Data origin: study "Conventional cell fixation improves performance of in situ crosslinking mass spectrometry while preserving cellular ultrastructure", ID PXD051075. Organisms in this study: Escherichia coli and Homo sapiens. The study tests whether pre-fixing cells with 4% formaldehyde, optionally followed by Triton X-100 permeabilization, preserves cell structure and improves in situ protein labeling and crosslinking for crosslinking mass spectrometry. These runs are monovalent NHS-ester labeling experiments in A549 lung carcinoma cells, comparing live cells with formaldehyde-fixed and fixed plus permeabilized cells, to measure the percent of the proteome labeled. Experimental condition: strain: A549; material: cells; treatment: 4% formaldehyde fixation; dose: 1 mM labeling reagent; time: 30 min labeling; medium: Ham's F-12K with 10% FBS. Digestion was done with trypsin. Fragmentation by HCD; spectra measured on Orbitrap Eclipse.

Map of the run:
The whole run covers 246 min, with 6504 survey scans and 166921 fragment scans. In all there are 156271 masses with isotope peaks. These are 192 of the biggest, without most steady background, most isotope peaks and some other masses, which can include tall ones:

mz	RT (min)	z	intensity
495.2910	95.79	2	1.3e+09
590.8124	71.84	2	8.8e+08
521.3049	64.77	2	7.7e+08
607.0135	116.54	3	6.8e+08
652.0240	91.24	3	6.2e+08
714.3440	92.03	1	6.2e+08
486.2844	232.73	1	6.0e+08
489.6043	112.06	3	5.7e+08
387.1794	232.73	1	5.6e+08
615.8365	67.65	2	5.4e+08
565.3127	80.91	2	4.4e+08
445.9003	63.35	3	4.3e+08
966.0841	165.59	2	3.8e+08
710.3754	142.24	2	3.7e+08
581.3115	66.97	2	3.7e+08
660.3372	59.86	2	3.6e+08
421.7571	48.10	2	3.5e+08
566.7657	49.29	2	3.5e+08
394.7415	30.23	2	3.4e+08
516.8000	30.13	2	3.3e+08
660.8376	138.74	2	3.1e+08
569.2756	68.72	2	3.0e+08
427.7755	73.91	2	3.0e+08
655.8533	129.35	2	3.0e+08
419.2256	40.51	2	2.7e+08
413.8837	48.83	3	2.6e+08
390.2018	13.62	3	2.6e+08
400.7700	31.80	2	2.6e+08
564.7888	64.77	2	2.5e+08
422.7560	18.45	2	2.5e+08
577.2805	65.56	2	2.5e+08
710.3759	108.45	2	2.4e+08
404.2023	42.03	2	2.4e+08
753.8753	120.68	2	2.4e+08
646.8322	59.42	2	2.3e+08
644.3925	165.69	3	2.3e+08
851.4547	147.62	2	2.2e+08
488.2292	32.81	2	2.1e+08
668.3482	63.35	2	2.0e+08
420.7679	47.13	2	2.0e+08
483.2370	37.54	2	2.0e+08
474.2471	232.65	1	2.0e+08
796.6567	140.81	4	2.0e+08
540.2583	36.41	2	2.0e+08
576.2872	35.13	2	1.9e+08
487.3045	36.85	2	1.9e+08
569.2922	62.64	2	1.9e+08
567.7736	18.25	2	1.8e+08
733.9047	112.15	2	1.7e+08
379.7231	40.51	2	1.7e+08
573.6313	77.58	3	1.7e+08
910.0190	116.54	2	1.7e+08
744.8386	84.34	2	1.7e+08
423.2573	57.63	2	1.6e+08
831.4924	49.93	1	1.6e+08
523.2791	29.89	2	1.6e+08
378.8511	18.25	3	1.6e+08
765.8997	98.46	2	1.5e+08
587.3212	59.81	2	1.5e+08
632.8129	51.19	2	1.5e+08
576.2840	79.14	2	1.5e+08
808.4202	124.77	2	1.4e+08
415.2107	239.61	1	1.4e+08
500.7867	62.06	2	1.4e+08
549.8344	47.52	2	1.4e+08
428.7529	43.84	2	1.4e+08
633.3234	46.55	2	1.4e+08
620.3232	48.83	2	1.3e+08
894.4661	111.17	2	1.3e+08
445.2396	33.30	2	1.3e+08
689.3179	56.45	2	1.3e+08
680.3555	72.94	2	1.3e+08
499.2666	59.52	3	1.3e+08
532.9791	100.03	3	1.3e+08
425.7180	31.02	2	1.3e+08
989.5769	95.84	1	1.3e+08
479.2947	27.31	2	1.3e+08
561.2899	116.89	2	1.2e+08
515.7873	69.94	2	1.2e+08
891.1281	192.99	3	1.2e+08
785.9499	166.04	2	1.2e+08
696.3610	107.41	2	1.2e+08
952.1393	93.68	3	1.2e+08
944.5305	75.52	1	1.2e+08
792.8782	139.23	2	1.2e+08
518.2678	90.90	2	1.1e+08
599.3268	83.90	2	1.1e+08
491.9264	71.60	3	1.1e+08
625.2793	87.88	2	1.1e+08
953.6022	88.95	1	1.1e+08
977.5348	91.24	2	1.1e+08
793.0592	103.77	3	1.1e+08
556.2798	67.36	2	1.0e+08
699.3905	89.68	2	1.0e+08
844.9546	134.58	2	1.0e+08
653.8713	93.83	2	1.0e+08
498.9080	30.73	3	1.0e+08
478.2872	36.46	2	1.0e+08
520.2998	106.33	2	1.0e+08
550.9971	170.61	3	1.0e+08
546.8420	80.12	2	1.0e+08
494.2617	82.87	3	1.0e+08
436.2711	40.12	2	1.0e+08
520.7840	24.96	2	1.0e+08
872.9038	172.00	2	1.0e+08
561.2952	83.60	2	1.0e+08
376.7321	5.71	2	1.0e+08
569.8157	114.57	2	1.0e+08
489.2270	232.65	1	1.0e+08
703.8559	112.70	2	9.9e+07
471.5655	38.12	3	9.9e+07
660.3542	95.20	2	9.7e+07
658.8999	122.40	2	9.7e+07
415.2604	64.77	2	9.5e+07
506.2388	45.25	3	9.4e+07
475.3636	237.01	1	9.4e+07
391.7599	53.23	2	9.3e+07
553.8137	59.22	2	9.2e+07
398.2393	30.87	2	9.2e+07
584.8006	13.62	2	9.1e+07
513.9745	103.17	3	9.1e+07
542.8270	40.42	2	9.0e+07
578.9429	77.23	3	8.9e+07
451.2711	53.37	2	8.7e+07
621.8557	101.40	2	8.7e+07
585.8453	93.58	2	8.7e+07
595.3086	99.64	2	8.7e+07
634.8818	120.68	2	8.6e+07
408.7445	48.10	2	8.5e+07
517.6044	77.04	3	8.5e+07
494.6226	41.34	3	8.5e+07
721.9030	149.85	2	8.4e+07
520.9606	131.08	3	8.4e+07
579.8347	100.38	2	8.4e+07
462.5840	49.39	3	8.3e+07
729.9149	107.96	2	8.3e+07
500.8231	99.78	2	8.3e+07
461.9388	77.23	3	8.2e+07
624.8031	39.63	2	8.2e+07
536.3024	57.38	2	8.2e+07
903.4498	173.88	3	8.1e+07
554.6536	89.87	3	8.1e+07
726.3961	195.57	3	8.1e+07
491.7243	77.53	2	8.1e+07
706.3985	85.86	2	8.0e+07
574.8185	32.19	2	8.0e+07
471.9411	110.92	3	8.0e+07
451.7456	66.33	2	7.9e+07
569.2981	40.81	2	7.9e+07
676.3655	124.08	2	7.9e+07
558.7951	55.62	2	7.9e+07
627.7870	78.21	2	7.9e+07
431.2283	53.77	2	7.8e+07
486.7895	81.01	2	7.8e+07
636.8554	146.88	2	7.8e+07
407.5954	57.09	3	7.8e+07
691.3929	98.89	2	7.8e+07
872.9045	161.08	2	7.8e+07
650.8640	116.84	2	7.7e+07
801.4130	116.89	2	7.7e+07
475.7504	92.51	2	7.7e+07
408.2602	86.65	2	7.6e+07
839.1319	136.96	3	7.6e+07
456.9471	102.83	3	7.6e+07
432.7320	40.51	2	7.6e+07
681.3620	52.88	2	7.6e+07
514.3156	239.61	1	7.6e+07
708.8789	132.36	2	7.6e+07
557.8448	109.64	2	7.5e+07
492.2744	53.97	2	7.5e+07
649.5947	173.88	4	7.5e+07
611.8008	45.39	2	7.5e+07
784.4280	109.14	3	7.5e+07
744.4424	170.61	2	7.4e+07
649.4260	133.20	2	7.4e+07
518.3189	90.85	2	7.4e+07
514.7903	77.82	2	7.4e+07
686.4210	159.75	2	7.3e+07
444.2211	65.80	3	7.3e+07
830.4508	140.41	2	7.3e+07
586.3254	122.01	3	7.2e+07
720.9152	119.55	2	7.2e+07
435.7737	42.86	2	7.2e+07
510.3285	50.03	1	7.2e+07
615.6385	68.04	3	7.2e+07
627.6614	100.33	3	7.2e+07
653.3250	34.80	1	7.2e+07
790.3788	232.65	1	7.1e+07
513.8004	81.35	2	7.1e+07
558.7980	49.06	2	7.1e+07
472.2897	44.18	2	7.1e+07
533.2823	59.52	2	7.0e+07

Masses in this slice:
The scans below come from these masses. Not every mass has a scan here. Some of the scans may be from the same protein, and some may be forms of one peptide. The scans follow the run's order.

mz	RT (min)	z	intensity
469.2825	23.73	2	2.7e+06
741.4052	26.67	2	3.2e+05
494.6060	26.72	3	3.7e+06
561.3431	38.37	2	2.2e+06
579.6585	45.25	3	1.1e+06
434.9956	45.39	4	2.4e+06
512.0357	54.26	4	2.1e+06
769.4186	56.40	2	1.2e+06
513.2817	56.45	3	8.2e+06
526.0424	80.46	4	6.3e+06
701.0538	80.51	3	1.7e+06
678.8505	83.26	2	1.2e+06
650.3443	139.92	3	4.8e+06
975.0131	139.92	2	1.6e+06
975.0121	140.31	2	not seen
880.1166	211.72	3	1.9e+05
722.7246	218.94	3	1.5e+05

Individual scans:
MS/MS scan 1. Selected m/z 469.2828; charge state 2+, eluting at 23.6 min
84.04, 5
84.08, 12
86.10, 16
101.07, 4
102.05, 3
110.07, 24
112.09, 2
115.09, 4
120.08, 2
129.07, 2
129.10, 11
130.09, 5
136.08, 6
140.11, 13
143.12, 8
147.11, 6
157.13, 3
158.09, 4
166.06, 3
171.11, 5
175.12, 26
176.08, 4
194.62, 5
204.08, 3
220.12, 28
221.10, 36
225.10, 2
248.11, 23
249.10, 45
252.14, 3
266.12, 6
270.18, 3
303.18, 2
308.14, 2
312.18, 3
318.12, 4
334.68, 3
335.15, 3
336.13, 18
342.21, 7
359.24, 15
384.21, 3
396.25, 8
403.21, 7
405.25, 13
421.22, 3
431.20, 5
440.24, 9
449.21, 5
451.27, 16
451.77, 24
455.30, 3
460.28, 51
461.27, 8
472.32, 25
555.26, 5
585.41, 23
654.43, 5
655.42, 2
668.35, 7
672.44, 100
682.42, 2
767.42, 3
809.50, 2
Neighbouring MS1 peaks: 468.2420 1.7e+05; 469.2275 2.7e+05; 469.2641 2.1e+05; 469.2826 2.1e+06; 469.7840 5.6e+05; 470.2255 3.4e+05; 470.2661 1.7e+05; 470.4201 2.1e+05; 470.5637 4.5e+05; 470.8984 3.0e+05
Leading candidate: QHSLLK(+56.03)R (prob. 90%)
Explained peaks:
84.04  imm(Q-NH3)
86.10  imm(L/I)
101.07  a1
110.07  imm(H)
112.09  imm(R-NH3)
158.09  y1-NH3
175.12  y1
225.10  int. HS
248.11  b2-H2O
249.10  b2-NH3
266.12  b2
335.15  b3-H2O
336.13  b3-NH3
342.21  y2-NH3
359.24  y2
396.25  y6-H2O 2+
405.25  y6 2+
449.21  b4-NH3
455.30  y3-NH3
460.28  prec-H2O 2+
472.32  y3
585.41  y4
654.43  y5-H2O
672.44  y5
809.50  y6

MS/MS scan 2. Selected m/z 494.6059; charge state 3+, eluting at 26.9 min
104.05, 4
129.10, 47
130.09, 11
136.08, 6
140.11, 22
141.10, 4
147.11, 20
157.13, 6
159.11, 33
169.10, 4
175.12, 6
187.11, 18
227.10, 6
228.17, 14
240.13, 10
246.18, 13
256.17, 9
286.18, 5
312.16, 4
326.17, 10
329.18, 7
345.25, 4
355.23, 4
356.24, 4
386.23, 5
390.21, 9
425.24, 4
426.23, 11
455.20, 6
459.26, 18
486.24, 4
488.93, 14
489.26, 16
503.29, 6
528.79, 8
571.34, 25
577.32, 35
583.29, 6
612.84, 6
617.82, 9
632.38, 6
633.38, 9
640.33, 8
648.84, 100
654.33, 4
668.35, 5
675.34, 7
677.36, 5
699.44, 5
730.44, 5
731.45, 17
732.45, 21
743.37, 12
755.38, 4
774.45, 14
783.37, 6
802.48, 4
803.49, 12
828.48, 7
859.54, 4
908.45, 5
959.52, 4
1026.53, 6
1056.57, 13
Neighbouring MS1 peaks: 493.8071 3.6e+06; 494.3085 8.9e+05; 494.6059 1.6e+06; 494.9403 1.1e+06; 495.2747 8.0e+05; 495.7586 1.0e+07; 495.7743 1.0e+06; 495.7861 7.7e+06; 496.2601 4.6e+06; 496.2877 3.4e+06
Leading candidate: KEAPPMEKPEVVK (prob. 99%)
Explained peaks:
104.05  imm(M)
129.10  y1-H2O
130.09  y1-NH3
147.11  y1
228.17  y2-H2O
240.13  b2-H2O
246.18  y2
286.18  y5 2+
312.16  b3-NH3
326.17  int. PEV
329.18  b3
345.25  y3
425.24  int. PEVV
426.23  b4
455.20  int. PPME
486.24  int. PMEK
488.93  prec-NH3 3+
489.26  prec-NH3 3+ 13C
528.79  y9 2+
571.34  y5
577.32  y10 2+
583.29  int. PPMEK
612.84  y11 2+
654.33  b6
668.35  b12 2+
677.36  y12 2+
699.44  y6
755.38  a7
783.37  b7
828.48  y7
959.52  y8
1056.57  y9

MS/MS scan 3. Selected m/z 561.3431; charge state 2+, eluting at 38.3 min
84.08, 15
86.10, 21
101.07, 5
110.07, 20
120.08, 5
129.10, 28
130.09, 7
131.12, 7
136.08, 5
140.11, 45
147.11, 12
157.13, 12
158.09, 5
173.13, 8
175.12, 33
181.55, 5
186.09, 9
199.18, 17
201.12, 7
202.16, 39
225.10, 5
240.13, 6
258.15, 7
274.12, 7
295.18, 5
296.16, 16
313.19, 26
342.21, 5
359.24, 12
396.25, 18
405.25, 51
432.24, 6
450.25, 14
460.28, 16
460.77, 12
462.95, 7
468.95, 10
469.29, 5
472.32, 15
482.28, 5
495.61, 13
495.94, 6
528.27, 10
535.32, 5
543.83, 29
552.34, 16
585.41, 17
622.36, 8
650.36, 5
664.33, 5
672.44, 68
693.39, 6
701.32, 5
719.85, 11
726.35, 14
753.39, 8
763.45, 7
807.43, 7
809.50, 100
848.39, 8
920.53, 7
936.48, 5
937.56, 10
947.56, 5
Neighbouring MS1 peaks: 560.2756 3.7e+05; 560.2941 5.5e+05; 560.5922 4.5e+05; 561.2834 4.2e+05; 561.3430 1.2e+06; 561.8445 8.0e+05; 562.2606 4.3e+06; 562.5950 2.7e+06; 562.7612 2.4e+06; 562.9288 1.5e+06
Relative to scan 1, the neutral mass is about 184.12 Da heavier. Shared peaks include scan 1's y1, y2, y3, y4, y5, y6 and y6 2+. Shifted by that mass: that scan's b2 to 450.25 (b3 here).
Leading candidate: K(+56.03)QHSLLK(+56.03)R (prob. 75%) / (+56.03)-KQHSLLK(+56.03)R (prob. 15%)
Explained peaks for the first candidate:
86.10  imm(L/I)
101.07  imm(Q)
110.07  imm(H)
157.13  a1
158.09  y1-NH3
173.13  int. SL-CO
175.12  y1
201.12  int. SL
225.10  int. HS
295.18  b2-H2O
296.16  b2-NH3
313.19  b2
342.21  y2-NH3
359.24  y2
396.25  y6-H2O 2+
405.25  y6 2+
432.24  b3-H2O
450.25  b3
460.28  y7-H2O 2+
460.77  y7-NH3 2+
469.29  y7 2+
472.32  y3
552.34  prec-H2O 2+
585.41  y4
650.36  b5
672.44  y5
763.45  b6
809.50  y6
920.53  y7-NH3
937.56  y7
947.56  b7

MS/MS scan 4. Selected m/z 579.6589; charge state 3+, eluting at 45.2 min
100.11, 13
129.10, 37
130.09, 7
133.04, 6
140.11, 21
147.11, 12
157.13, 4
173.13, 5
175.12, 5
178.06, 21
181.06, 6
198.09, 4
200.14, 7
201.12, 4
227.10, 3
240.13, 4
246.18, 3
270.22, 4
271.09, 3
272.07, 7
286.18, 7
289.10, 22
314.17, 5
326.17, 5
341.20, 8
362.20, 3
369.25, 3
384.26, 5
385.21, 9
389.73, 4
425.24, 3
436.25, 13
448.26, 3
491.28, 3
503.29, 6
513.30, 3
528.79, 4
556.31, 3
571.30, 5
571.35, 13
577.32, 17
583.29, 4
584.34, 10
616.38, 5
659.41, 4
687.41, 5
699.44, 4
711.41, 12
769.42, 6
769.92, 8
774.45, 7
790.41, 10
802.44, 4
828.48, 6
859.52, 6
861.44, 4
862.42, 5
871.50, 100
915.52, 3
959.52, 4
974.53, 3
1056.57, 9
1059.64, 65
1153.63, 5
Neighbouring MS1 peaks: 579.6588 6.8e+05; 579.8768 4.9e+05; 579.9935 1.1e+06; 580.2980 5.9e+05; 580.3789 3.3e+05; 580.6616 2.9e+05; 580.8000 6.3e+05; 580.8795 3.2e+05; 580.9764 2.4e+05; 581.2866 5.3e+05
Relative to scan 2, the neutral mass is about 255.16 Da heavier. Recurring here: that scan's y5, y5 2+, y6, y7, y8, y9, y9 2+ and y10 2+. Shifted by that mass: scan 2's b3 to 584.34 (b5 here).
Leading candidate: AKK(+56.03)EAPPMEKPEVVK (prob. 90%)
Explained peaks:
129.10  y1-H2O
130.09  y1-NH3
147.11  y1
173.13  y3 2+
200.14  b2
246.18  y2
286.18  y5 2+
326.17  int. PEV
341.20  b6 2+
384.26  b3
385.21  int. K(+56.03)EA
389.73  b7 2+
425.24  int. PEVV
513.30  b4
528.79  y9 2+
571.35  y5
577.32  y10 2+
583.29  int. PPMEK
584.34  b5
699.44  y6
769.42  y13 2+
769.92  y13 2+ 13C
828.48  y7
959.52  y8
1056.57  y9
1153.63  y10

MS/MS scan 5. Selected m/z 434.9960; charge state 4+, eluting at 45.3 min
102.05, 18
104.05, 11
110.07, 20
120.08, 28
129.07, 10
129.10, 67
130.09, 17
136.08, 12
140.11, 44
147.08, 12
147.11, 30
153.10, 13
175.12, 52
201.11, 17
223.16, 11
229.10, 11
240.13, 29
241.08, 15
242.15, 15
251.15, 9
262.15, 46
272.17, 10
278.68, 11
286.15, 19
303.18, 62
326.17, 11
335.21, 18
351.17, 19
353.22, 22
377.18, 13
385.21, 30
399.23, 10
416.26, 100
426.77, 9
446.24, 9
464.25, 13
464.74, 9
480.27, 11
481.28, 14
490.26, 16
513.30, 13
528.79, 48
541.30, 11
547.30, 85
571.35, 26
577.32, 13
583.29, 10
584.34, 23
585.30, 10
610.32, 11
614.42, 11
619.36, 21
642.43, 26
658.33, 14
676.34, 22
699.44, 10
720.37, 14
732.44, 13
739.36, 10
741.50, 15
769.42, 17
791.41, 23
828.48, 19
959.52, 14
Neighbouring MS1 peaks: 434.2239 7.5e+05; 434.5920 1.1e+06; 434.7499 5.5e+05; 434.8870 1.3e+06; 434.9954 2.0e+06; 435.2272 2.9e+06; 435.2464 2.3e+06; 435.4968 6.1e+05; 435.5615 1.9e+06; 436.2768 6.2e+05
Same neutral mass as scan 4, at another charge and at about the same time. Recurring here: that scan's y1, y5, y6, y7, y8, y9 2+, y10 2+ and y13 2+.
Leading candidate: AKK(+56.03)EAPPMEKPEVVK (prob. 70%) / AK(+56.03)KEAPPMEKPEVVK (prob. 20%)
Explained peaks for the first candidate:
102.05  imm(E)
104.05  imm(M)
129.10  y1-H2O
130.09  y1-NH3
147.11  y1
326.17  int. PEV
385.21  y10 3+
446.24  b8-H2O 2+
480.27  y8 2+
513.30  b4
528.79  y9 2+
571.35  y5
577.32  y10 2+
583.29  int. PPMEK
584.34  b5
699.44  y6
769.42  y13 2+
828.48  y7
959.52  y8

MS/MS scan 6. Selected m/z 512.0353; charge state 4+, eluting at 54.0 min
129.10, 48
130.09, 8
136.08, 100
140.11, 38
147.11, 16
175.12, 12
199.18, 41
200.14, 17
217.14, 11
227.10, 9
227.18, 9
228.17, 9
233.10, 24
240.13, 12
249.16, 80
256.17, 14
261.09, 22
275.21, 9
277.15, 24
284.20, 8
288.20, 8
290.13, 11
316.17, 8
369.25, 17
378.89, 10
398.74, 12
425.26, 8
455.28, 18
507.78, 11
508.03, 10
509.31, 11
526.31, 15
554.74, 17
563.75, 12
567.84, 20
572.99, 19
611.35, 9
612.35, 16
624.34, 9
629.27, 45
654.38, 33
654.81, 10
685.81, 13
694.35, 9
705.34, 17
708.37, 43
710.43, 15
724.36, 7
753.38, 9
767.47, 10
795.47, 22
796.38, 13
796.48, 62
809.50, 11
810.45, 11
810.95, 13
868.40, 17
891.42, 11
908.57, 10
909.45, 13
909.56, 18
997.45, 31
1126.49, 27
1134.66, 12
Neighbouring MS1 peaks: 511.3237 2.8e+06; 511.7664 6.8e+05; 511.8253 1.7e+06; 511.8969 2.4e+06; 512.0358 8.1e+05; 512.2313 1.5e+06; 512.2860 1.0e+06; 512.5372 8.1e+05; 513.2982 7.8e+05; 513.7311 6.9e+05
Compared with scan 2, the neutral mass is about 563.32 Da heavier. Shifted by that mass, divided by the ion's charge: that scan's y1 to 710.43 (y5 here), y2 to 809.50 (y6 here), y3 to 908.57 (y7 here), y5 to 1134.66 (y9 here), y5 2+ to 567.84 (y9 2+ here).
Leading candidate: KEAPPMEKPEVVK(+56.03)THLR (prob. 90%)
Explained peaks:
175.12  y1
240.13  b2-H2O
288.20  y2
378.89  y9 3+
425.26  y3
507.78  prec-NH3 4+
508.03  prec-NH3 4+ 13C
526.31  y4
567.84  y9 2+
572.99  y14 3+
710.43  y5
809.50  y6
810.45  y13 2+
810.95  y13 2+ 13C
908.57  y7
1134.66  y9

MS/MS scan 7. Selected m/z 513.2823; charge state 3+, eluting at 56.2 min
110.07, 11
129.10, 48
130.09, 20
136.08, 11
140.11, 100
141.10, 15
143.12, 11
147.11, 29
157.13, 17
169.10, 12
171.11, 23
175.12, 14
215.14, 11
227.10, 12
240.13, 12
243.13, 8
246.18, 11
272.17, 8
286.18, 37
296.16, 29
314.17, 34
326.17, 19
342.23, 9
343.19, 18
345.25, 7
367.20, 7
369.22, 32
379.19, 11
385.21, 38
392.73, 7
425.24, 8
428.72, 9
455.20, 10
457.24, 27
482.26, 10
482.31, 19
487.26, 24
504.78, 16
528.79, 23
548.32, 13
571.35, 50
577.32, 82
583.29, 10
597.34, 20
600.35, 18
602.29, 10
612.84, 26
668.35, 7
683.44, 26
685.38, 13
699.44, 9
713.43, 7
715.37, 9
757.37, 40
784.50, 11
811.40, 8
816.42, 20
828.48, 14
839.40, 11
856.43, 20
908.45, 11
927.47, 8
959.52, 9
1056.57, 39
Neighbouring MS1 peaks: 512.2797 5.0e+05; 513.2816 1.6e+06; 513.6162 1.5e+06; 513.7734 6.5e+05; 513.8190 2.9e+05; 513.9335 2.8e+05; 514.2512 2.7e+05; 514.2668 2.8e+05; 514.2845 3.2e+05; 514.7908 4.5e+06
Compared with scan 2, this peptide measures about 56.03 Da heavier. The peaks in common include scan 2's y5 2+, y6, y7, y8, y9, y9 2+, y10 2+ and y11 2+. Moved by the same mass: that scan's b3 to 385.21, b4 to 482.26, b7 to 839.40.
Leading candidate: (+56.03)-KEAPPMEKPEVVK (prob. 55%) / K(+56.03)EAPPMEKPEVVK (prob. 30%)
Explained peaks for the first candidate:
129.10  y1-H2O
130.09  y1-NH3
141.10  int. AP-CO
147.11  y1
157.13  a1
169.10  int. AP
227.10  int. PE
246.18  y2
286.18  y5 2+
296.16  b2-H2O
314.17  b2
326.17  int. PEV
345.25  y3
367.20  b3-H2O
385.21  b3
425.24  int. PEVV
455.20  int. PPME
482.26  b4
528.79  y9 2+
571.35  y5
577.32  y10 2+
583.29  int. PPMEK
612.84  y11 2+
668.35  y12-H2O 2+
699.44  y6
811.40  a7
828.48  y7
839.40  b7
959.52  y8
1056.57  y9

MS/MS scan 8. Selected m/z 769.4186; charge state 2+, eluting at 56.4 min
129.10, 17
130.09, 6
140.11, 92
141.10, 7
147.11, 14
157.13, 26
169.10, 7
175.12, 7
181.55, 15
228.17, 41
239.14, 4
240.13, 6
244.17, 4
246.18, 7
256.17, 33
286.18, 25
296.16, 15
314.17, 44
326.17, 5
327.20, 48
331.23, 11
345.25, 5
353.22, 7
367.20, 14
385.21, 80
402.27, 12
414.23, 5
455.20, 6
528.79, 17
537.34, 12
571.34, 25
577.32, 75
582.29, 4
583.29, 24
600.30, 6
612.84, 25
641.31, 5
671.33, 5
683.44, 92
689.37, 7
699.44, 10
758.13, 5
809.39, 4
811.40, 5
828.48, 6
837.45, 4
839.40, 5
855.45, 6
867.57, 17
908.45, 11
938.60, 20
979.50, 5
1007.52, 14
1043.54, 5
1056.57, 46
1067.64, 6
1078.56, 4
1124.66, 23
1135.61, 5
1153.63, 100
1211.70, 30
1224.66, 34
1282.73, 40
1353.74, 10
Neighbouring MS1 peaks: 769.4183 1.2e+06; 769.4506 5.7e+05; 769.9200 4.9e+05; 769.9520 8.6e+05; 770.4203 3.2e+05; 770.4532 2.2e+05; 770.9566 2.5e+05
Compared with scan 2, the neutral mass is about 56.03 Da heavier. The peaks in common include scan 2's y3, y5, y6, y7, y9, y9 2+, y10 2+ and y11 2+. Moved by the same mass: scan 2's b3 to 385.21, b7 to 839.40.
Leading candidate: K(+56.03)EAPPMEKPEVVK (prob. 90%)
Explained peaks:
129.10  y1-H2O
130.09  y1-NH3
141.10  int. AP-CO
147.11  y1
157.13  a1
169.10  int. AP
228.17  y2-H2O
246.18  y2
286.18  a2
296.16  b2-H2O
314.17  b2
326.17  int. PEV
345.25  y3
367.20  b3-H2O
385.21  b3
455.20  int. PPME
528.79  y9 2+
571.34  y5
577.32  y10 2+
583.29  int. PPMEK
612.84  y11 2+
699.44  y6
811.40  a7
828.48  y7
839.40  b7
1056.57  y9
1135.61  y10-H2O
1153.63  y10
1224.66  y11

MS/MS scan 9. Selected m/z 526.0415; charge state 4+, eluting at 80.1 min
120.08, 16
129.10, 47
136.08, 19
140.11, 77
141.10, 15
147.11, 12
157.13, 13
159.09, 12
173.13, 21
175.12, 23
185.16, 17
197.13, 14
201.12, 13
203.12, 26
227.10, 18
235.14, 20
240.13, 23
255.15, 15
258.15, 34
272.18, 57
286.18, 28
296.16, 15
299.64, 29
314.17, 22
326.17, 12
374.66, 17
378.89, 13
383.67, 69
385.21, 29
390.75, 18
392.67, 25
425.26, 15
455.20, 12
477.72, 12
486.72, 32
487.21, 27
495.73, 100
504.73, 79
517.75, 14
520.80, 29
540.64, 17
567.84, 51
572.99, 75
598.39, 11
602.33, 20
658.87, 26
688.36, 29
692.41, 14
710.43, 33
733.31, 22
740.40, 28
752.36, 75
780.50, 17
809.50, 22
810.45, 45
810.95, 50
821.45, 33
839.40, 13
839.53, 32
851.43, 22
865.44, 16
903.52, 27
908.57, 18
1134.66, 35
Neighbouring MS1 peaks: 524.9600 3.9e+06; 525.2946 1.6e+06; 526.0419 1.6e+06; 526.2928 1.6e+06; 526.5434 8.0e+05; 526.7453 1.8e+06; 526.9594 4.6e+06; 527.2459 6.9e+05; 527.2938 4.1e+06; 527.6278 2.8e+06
Relative to scan 6, this peptide measures about 56.02 Da heavier. The peaks in common include scan 6's y5, y6, y7, y9, y9 2+, y9 3+, y13 2+ and y14 3+.
Leading candidate: K(+56.03)EAPPMEKPEVVK(+56.03)THLR (prob. 55%) / (+56.03)-KEAPPMEKPEVVK(+56.03)THLR (prob. 5%) / anything else (prob. 40%)
Explained peaks for the first candidate:
157.13  a1
175.12  y1
286.18  a2
296.16  b2-H2O
314.17  b2
326.17  int. PEV
378.89  y9 3+
385.21  b3
425.26  y3
455.20  int. PPME
540.64  y13 3+
567.84  y9 2+
572.99  y14 3+
710.43  y5
809.50  y6
810.45  y13 2+
810.95  y13 2+ 13C
839.40  b7
908.57  y7
1134.66  y9

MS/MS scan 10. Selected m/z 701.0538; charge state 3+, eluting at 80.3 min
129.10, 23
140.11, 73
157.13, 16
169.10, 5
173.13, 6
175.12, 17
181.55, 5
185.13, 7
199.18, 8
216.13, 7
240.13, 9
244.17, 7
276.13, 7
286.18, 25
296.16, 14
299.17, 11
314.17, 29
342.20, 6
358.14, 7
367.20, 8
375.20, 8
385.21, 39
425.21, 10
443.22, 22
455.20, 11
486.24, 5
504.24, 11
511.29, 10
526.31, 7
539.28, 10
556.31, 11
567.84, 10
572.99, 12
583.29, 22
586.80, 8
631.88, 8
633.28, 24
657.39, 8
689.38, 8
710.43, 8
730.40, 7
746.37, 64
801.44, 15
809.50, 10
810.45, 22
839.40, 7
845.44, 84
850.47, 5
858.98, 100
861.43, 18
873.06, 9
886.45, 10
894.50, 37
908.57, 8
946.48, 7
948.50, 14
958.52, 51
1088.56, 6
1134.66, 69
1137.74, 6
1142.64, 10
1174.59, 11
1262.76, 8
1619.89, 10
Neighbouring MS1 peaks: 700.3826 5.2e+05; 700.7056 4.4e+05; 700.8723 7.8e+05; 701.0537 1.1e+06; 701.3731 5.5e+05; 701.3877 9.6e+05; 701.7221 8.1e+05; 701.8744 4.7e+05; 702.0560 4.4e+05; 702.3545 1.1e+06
Compared with scan 6, the neutral mass is about 56.03 Da heavier. Recurring here: scan 6's y4, y5, y6, y7, y9, y9 2+, y13 2+ and y14 3+.
Leading candidate: K(+56.03)EAPPMEKPEVVK(+56.03)THLR (prob. 70%) / (+56.03)-KEAPPMEKPEVVK(+56.03)THLR (prob. 20%)
Explained peaks for the first candidate:
157.13  a1
169.10  int. AP
175.12  y1
286.18  a2
296.16  b2-H2O
314.17  b2
358.14  int. PME
367.20  b3-H2O
385.21  b3
455.20  int. PPME
486.24  int. PMEK
526.31  y4
567.84  y9 2+
572.99  y14 3+
583.29  int. PPMEK
631.88  y10 2+
710.43  y5
801.44  y13-H2O 2+
809.50  y6
810.45  y13 2+
839.40  b7
850.47  y14-NH3 2+
858.98  y14 2+
894.50  y15 2+
908.57  y7
1134.66  y9
1262.76  y10
1619.89  y13

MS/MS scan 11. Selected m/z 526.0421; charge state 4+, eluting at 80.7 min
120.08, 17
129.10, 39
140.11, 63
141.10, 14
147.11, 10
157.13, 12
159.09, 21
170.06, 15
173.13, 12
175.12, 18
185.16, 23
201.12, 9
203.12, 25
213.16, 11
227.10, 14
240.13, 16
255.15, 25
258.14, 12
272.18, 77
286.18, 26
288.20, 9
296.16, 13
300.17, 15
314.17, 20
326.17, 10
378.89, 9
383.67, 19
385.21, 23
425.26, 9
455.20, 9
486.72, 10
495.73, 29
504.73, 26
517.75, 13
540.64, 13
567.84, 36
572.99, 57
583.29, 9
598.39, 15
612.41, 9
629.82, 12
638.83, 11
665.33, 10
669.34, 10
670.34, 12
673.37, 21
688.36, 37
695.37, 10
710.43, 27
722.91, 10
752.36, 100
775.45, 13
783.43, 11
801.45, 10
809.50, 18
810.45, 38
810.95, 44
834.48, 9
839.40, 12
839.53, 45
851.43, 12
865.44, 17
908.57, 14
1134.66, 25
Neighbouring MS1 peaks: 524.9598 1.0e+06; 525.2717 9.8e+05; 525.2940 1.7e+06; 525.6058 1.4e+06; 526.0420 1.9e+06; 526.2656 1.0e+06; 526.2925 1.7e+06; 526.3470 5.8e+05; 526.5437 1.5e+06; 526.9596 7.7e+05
Compared with scan 6, the neutral mass is about 56.03 Da heavier. The peaks in common include scan 6's y5, y6, y7, y9, y9 2+, y9 3+, y13 2+ and y14 3+.
Leading candidate: K(+56.03)EAPPMEKPEVVK(+56.03)THLR (prob. 65%) / anything else (prob. 35%)
Explained peaks:
157.13  a1
175.12  y1
286.18  a2
288.20  y2
296.16  b2-H2O
314.17  b2
326.17  int. PEV
378.89  y9 3+
385.21  b3
425.26  y3
455.20  int. PPME
540.64  y13 3+
567.84  y9 2+
572.99  y14 3+
583.29  int. PPMEK
710.43  y5
801.45  y13-H2O 2+
809.50  y6
810.45  y13 2+
810.95  y13 2+ 13C
839.40  b7
908.57  y7
1134.66  y9

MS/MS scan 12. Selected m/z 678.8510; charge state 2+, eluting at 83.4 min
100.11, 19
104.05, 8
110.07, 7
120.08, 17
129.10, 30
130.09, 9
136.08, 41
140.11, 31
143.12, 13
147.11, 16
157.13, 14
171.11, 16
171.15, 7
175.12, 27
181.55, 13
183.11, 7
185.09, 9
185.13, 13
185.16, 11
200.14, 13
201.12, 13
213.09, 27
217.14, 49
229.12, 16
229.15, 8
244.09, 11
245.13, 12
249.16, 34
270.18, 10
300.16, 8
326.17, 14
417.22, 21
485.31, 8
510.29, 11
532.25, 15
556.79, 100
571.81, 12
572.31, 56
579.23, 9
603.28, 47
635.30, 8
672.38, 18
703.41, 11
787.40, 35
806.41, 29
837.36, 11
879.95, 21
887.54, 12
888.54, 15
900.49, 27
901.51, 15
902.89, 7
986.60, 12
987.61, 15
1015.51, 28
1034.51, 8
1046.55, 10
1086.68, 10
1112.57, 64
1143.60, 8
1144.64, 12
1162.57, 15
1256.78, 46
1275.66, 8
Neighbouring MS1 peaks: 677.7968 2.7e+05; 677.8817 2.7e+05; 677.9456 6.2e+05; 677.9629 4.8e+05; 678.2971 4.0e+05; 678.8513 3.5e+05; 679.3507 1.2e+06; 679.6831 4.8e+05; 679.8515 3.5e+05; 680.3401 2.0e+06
Leading candidate: MLPDLK(+56.03)ADNQR (prob. 90%)
Explained peaks:
104.05  imm(M)
175.12  y1
217.14  a2
245.13  b2
326.17  int. LPD
417.22  y3
510.29  int. PDLK(+56.03)
532.25  y4
556.79  y9 2+
603.28  y5
787.40  y6
900.49  y7
1015.51  y8
1112.57  y9

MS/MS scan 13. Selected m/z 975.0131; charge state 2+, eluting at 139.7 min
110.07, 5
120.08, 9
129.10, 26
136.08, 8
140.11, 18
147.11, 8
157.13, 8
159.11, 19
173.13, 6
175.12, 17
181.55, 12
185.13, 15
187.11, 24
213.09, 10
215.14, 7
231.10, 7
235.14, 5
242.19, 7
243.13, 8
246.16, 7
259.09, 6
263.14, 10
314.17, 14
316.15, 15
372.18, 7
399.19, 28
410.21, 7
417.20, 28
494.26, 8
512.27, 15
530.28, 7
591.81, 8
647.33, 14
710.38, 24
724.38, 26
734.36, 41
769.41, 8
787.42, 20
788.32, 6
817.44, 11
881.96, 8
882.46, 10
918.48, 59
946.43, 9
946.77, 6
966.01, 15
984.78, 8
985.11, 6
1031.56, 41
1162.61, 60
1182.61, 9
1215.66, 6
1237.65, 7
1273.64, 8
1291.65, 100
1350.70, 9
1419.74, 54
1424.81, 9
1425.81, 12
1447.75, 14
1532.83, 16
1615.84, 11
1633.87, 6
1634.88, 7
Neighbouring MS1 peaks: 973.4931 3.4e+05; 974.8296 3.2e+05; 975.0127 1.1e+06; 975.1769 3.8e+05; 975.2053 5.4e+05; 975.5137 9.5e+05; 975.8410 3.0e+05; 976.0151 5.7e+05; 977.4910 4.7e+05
Leading candidate: SVETLKEMIK(+56.03)SGMNVAR (prob. 90%)
Explained peaks:
159.11  a2
175.12  y1
187.11  b2
213.09  int. ET-H2O
215.14  int. TL
231.10  int. ET
242.19  int. LK
246.16  y2
316.15  b3
399.19  b4-H2O
417.20  b4
512.27  b5-H2O
530.28  b5
647.33  y6
710.38  y12 2+
734.36  y7
769.41  b7-H2O
787.42  b7
817.44  y14 2+
881.96  y15 2+
882.46  y15 2+ 13C
918.48  y8
966.01  prec-H2O 2+
1162.61  y10
1215.66  b10
1273.64  y11-H2O
1291.65  y11
1419.74  y12
1532.83  y13
1633.87  y14
1634.88  y14 13C

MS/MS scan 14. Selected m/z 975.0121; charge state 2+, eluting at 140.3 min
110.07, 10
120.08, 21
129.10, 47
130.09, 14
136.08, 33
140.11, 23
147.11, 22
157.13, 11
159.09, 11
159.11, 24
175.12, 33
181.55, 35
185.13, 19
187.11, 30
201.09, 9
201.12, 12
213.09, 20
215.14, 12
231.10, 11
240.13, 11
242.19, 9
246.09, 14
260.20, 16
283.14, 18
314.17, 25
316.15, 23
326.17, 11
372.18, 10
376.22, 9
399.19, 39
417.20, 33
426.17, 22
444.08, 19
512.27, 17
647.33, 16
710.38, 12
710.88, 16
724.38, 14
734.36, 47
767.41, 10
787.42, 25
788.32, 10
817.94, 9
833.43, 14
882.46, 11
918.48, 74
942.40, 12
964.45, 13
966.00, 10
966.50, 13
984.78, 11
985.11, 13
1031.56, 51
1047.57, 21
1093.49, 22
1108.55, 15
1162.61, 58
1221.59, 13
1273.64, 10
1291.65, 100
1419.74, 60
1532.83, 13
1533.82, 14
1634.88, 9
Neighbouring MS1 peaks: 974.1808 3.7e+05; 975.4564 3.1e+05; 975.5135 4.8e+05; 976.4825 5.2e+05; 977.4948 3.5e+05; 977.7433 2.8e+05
The same precursor as scan 13. The peaks in common include scan 13's y6, y7, y8, y10, y11, y12, y12 2+ and y13.
Leading candidate: SVETLKEMIK(+56.03)SGMNVAR (prob. 90%)
Explained peaks:
159.11  a2
175.12  y1
187.11  b2
213.09  int. ET-H2O
215.14  int. TL
231.10  int. ET
242.19  int. LK
246.09  int. MN
316.15  b3
399.19  b4-H2O
417.20  b4
512.27  b5-H2O
647.33  y6
710.38  y12 2+
710.88  y12 2+ 13C
734.36  y7
787.42  b7
918.48  y8
966.00  prec-H2O 2+
966.50  prec-NH3 2+
1162.61  y10
1273.64  y11-H2O
1291.65  y11
1419.74  y12
1532.83  y13
1533.82  y13 13C

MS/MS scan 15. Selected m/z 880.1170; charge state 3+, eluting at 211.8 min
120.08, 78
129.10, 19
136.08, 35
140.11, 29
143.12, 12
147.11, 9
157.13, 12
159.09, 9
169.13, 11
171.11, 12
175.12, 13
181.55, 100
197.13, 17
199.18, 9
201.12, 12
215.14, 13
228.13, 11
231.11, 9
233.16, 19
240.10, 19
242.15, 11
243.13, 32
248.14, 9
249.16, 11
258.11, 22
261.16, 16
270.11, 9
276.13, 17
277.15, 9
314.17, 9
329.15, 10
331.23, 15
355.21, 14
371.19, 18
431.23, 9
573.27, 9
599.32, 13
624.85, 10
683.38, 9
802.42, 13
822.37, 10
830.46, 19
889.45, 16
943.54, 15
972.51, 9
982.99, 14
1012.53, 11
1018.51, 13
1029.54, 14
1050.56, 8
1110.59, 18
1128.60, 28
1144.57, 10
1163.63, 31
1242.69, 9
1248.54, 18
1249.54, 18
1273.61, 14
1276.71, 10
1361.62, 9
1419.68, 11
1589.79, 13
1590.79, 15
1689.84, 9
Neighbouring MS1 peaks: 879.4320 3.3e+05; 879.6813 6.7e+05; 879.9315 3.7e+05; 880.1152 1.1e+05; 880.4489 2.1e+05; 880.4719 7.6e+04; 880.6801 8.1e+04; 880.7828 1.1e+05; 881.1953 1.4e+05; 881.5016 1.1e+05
Leading candidate: VGQTAFDVADEDILGYLEELQK(+56.03)K via the M+1 peak (prob. 40%) / anything else (prob. 60%)
Explained peaks:
120.08  imm(F)
129.10  a2
136.08  imm(Y)
147.11  y1
331.23  y2
371.19  int. ELQ
830.46  y6
889.45  b9
943.54  y7
1163.63  y9
1248.54  b12
1249.54  b12 13C
1276.71  y10
1361.62  b13

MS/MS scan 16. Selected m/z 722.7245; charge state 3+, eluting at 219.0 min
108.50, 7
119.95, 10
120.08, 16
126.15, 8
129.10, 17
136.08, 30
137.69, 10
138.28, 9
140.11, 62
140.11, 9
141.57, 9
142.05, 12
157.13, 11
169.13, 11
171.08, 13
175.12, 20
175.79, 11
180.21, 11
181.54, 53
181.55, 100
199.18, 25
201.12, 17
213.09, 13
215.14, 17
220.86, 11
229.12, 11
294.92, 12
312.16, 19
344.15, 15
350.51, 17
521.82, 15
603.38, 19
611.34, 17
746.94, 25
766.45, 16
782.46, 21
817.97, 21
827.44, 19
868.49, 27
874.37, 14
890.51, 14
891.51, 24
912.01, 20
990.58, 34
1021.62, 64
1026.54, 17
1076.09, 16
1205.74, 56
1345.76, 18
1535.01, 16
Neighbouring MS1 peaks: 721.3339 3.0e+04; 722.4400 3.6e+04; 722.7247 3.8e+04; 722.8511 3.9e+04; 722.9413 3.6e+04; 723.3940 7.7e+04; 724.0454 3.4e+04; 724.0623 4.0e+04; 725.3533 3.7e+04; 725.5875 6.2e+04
Leading candidate: DDISTAAGMVK(+56.03)GVVDHLLLR (prob. 40%) / anything else (prob. 60%)
Explained peaks:
175.12  y1
344.15  b3
746.94  y13 2+
766.45  y6
782.46  y14 2+
817.97  y15 2+
868.49  y16 2+
912.01  y17 2+
1021.62  y9
1205.74  y10

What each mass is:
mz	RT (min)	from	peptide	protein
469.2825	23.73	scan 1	QHSLLK(+56.03)R	RPS15
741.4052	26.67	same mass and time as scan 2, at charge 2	KEAPPMEKPEVVK	RPS15
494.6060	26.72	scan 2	KEAPPMEKPEVVK	RPS15
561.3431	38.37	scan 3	K(+56.03)QHSLLK(+56.03)R (site uncertain)	RPS15
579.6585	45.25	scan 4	AKK(+56.03)EAPPMEKPEVVK	RPS15
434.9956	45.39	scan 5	AKK(+56.03)EAPPMEKPEVVK (site uncertain)	RPS15
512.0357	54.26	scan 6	KEAPPMEKPEVVK(+56.03)THLR	RPS15
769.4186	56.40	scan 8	K(+56.03)EAPPMEKPEVVK	RPS15
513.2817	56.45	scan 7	(+56.03)-KEAPPMEKPEVVK (site uncertain)	RPS15
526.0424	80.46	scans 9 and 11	K(+56.03)EAPPMEKPEVVK(+56.03)THLR (uncertain)	RPS15, if the peptide is right
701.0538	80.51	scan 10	K(+56.03)EAPPMEKPEVVK(+56.03)THLR (site uncertain)	RPS15
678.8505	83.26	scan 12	MLPDLK(+56.03)ADNQR	PPP1R12A
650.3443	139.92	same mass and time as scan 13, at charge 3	SVETLKEMIK(+56.03)SGMNVAR	PKM
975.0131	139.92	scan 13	SVETLKEMIK(+56.03)SGMNVAR	PKM
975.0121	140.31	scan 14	SVETLKEMIK(+56.03)SGMNVAR	PKM
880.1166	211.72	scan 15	VGQTAFDVADEDILGYLEELQK(+56.03)K via the M+1 peak (only a guess)	PPP1R12A, if the peptide is right
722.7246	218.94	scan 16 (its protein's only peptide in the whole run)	DDISTAAGMVK(+56.03)GVVDHLLLR (only a guess)	CGAS, if the peptide is right (rests on one peptide)

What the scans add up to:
- Scans 1, 2, 3, 4, 5, 6, 7, 8 and 10: 5 peptides of Small ribosomal subunit protein uS19 (RPS15, P62841). These scans cover residues 52-59 and 63-81 of its 145 residues. Scans 9 and 11 may belong here too.